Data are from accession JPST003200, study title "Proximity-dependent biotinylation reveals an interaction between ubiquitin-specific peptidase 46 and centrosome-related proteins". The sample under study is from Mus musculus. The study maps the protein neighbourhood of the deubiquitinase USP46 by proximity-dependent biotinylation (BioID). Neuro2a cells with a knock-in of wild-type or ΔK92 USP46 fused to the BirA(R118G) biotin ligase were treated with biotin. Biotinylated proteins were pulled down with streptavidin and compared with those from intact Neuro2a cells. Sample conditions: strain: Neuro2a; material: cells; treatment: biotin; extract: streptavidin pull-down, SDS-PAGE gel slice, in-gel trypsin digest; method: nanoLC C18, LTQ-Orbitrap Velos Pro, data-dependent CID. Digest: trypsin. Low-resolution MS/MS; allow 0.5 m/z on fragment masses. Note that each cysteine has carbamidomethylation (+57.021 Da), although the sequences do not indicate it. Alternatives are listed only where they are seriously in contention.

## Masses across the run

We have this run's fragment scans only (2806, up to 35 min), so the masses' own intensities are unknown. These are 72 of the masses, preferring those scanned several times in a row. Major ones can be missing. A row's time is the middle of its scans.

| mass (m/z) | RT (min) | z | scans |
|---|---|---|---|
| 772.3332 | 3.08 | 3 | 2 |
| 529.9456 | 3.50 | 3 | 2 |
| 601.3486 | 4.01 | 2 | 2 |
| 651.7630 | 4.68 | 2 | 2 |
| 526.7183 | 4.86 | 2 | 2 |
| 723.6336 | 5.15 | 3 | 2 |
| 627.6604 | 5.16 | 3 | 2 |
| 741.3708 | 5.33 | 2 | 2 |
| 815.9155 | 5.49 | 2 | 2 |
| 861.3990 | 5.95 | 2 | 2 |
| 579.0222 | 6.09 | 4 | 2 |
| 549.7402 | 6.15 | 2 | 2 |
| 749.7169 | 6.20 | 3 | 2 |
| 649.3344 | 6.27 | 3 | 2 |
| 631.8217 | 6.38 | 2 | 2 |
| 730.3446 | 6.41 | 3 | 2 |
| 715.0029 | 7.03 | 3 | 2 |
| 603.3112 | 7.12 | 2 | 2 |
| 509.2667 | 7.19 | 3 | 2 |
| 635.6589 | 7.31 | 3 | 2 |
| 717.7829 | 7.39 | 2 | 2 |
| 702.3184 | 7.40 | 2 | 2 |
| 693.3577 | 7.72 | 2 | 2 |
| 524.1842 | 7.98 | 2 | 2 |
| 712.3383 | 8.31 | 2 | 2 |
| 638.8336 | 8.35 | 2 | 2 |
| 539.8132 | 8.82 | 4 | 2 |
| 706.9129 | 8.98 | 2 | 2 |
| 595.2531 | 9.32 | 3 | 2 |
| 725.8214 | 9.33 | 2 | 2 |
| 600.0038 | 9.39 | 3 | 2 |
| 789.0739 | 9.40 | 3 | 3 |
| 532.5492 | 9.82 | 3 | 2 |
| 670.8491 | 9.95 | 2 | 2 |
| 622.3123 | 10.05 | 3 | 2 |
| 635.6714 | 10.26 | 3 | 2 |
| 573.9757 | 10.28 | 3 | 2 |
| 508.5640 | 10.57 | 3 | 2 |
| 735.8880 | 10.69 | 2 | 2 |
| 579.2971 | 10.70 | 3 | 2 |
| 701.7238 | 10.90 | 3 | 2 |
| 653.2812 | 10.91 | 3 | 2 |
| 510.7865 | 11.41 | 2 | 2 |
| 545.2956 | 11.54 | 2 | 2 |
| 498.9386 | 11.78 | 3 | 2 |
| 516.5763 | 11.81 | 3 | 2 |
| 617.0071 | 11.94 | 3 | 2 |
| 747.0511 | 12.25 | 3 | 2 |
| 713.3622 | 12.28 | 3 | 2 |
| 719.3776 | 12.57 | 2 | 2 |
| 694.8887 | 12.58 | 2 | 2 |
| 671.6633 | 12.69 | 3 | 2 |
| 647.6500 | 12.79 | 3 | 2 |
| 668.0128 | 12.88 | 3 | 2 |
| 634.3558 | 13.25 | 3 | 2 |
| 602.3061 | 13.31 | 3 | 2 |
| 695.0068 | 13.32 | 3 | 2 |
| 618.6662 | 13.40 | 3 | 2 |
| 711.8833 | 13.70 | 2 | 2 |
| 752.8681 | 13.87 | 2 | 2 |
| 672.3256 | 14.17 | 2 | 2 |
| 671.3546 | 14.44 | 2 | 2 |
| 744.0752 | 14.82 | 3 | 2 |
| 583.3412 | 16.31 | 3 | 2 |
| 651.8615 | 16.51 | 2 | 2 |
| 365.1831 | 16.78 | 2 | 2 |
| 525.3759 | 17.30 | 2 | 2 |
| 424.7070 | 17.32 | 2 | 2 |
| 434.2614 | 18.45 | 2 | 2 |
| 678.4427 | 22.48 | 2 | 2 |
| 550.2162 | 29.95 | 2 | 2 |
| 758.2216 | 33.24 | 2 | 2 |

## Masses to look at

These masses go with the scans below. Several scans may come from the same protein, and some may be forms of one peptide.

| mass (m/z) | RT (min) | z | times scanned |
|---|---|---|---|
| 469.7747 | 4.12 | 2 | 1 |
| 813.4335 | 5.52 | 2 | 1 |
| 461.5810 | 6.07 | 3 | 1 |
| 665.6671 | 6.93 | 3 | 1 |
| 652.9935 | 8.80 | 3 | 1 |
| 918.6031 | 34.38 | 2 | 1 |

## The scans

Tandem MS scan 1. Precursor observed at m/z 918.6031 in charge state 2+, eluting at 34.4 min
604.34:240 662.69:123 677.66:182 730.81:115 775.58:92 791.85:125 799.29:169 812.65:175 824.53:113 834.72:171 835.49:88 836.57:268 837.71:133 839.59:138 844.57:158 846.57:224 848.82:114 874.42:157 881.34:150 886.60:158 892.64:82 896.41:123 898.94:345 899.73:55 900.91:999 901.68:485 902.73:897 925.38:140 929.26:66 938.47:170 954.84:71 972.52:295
Candidates, best first: no peptide assigned

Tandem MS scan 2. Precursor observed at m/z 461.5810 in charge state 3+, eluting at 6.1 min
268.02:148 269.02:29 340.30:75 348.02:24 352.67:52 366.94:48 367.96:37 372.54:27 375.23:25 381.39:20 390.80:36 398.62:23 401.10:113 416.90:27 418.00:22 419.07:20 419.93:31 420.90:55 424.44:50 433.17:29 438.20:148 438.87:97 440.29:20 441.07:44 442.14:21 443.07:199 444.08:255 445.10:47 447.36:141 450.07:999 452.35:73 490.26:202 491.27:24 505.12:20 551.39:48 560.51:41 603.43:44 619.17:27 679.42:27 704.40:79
Candidates, best first:
- KPEPVQTLDEAR (99%)
Ions assigned: 375.23 y3+; 490.26 y4+; 603.43 y5+; 704.40 y6+; 416.90 y7++; 452.35 b4+; 551.39 b5+; 679.42 b6+; 340.30 b6++; 390.80 b7++; 447.36 b8++; 491.27 y4+ M+1

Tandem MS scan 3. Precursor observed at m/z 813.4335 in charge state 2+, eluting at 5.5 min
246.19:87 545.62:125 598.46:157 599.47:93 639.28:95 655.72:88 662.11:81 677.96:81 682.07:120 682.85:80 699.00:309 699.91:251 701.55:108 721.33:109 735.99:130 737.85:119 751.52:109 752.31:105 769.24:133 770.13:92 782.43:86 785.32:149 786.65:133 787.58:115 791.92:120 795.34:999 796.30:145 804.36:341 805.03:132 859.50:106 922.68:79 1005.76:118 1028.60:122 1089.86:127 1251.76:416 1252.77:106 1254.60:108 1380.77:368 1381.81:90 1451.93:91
Candidates, best first:
- SRKPEPVQTLDEAR (99%)
Ions assigned: 246.19 y2+; 1028.60 y9+; 1254.60 y11+; 598.46 b5+; 922.68 b8+; 1251.76 b11+; 1380.77 b12+; 1451.93 b13+; 804.36 parent-H2O++; 1252.77 b11+ M+1; 1381.81 b12+ M+1

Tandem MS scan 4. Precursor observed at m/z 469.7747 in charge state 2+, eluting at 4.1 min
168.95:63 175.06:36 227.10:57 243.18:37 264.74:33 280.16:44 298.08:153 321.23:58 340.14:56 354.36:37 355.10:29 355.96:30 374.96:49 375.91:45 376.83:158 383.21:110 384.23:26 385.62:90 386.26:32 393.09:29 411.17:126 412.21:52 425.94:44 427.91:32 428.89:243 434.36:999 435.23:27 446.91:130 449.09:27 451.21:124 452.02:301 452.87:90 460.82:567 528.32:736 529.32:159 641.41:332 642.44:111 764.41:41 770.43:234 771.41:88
Candidates, best first:
- APELPQKR (99%)
Ions assigned: 175.06 y1+; 528.32 y4+; 264.74 y4++; 641.41 y5+; 321.23 y5++; 770.43 y6+; 385.62 y6++; 434.36 y7++; 168.95 b2+; 298.08 b3+; 411.17 b4+; 764.41 b7+; 376.83 y6-H2O++; 280.16 b3-H2O+; 393.09 b4-H2O+; 383.21 a4+ or b7++; 460.82 parent-H2O++; 529.32 y4+ M+1; 642.44 y5+ M+1; 771.41 y6+ M+1

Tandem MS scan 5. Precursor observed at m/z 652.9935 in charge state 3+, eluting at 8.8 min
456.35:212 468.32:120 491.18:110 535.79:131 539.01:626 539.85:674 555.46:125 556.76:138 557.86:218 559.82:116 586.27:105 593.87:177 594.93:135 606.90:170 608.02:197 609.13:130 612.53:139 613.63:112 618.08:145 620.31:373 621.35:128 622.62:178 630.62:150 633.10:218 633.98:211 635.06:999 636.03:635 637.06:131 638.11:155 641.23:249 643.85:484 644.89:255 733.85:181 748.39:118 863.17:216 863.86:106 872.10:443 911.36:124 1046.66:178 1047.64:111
Candidates, best first:
- ITELKADFQYQESQTR (90%)
Ions assigned: 491.18 y4+; 620.31 y5+; 748.39 y6+; 911.36 y7+; 456.35 y7++; 593.87 y9++; 539.01 y13+++; 872.10 y14++; 1046.66 b9+; 733.85 b12++; 621.35 y5+ M+1; 1047.64 b9+ M+1

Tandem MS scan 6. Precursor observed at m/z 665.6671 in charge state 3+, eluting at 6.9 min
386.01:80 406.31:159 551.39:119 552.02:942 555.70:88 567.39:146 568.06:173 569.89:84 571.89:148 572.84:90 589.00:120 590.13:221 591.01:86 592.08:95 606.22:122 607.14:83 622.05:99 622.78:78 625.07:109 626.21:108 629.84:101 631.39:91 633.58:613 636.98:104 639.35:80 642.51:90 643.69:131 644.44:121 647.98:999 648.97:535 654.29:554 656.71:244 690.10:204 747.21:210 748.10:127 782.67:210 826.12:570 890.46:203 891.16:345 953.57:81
Candidates, best first:
- GPACHLREFEPQAIGGGAK (60%)
Ions assigned: 386.01 b4+; 647.98 b11++; 747.21 b13++

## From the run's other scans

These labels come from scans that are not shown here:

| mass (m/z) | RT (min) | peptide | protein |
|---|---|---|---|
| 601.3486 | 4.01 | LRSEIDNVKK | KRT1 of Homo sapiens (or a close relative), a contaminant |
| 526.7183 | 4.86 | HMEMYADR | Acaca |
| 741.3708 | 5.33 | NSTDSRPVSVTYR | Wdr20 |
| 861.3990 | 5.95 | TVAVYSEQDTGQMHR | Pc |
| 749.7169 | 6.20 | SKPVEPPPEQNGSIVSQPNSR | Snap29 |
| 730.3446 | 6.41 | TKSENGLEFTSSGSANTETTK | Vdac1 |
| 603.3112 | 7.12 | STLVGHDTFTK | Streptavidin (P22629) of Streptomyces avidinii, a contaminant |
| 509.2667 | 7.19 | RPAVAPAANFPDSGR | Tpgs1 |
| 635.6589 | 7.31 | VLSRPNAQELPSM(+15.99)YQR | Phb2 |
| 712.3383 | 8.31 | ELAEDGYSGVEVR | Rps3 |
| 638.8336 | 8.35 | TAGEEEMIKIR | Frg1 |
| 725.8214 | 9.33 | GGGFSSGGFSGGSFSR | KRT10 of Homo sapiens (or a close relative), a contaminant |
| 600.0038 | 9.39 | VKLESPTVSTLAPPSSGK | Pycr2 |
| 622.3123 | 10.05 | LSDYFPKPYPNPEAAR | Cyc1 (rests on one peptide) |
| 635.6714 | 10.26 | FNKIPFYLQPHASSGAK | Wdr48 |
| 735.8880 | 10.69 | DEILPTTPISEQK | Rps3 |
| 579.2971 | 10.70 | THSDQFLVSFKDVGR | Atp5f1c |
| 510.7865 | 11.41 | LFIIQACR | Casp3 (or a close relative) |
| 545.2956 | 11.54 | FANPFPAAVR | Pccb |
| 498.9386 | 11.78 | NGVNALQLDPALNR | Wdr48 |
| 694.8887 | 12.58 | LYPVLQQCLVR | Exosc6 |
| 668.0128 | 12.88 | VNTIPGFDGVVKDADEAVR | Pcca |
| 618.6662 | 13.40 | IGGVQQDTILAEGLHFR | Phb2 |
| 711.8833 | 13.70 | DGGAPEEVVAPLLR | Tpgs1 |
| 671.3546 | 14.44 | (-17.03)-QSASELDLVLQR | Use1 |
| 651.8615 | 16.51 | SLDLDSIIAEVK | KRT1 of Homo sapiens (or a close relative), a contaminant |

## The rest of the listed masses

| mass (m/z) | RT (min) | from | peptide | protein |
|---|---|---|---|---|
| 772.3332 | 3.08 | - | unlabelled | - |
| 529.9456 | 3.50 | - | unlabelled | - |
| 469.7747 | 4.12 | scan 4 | APELPQKR | Wdr83 |
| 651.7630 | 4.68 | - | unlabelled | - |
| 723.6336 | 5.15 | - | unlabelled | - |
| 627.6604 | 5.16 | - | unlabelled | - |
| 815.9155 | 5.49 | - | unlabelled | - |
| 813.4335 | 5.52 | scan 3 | SRKPEPVQTLDEAR | Wdr83 |
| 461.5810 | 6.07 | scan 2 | KPEPVQTLDEAR | Wdr83 |
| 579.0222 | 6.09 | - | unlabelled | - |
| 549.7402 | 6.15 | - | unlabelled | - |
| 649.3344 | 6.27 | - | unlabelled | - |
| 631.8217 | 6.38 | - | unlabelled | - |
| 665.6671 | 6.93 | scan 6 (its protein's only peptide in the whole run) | GPACHLREFEPQAIGGGAK (uncertain) | Scfd2, if the peptide is right (rests on one peptide) |
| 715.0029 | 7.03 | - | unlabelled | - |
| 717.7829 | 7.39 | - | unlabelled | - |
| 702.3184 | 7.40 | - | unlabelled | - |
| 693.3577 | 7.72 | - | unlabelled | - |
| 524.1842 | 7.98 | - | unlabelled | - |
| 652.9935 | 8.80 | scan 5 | ITELKADFQYQESQTR | Fam76a |
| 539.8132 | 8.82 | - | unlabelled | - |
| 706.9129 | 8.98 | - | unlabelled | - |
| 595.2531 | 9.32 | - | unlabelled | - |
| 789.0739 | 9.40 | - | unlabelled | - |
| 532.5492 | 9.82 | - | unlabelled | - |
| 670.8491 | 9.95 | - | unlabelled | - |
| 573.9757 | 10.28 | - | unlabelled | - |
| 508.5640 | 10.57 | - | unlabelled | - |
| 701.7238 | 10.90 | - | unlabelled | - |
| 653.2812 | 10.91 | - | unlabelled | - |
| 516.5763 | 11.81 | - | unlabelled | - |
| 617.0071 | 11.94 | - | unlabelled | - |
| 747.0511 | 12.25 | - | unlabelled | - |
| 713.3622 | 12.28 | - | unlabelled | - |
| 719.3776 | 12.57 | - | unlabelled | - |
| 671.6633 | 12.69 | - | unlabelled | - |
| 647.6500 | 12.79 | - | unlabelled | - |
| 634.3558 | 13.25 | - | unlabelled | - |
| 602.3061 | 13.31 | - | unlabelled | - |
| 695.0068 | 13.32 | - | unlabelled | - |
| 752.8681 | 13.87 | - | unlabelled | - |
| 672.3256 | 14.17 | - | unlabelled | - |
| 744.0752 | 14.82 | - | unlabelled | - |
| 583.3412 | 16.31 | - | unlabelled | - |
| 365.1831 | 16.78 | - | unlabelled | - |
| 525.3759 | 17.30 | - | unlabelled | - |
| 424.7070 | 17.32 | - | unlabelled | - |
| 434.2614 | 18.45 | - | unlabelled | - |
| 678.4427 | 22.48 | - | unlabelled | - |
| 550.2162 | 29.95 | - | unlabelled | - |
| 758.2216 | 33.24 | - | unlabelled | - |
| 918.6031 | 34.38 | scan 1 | unlabelled | - |

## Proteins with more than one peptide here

- Scans 2, 3 and 4: 3 peptides of WD repeat domain-containing protein 83 (Wdr83, Q9DAJ4). These scans cover residues 10-17 and 140-153 of its 315 residues.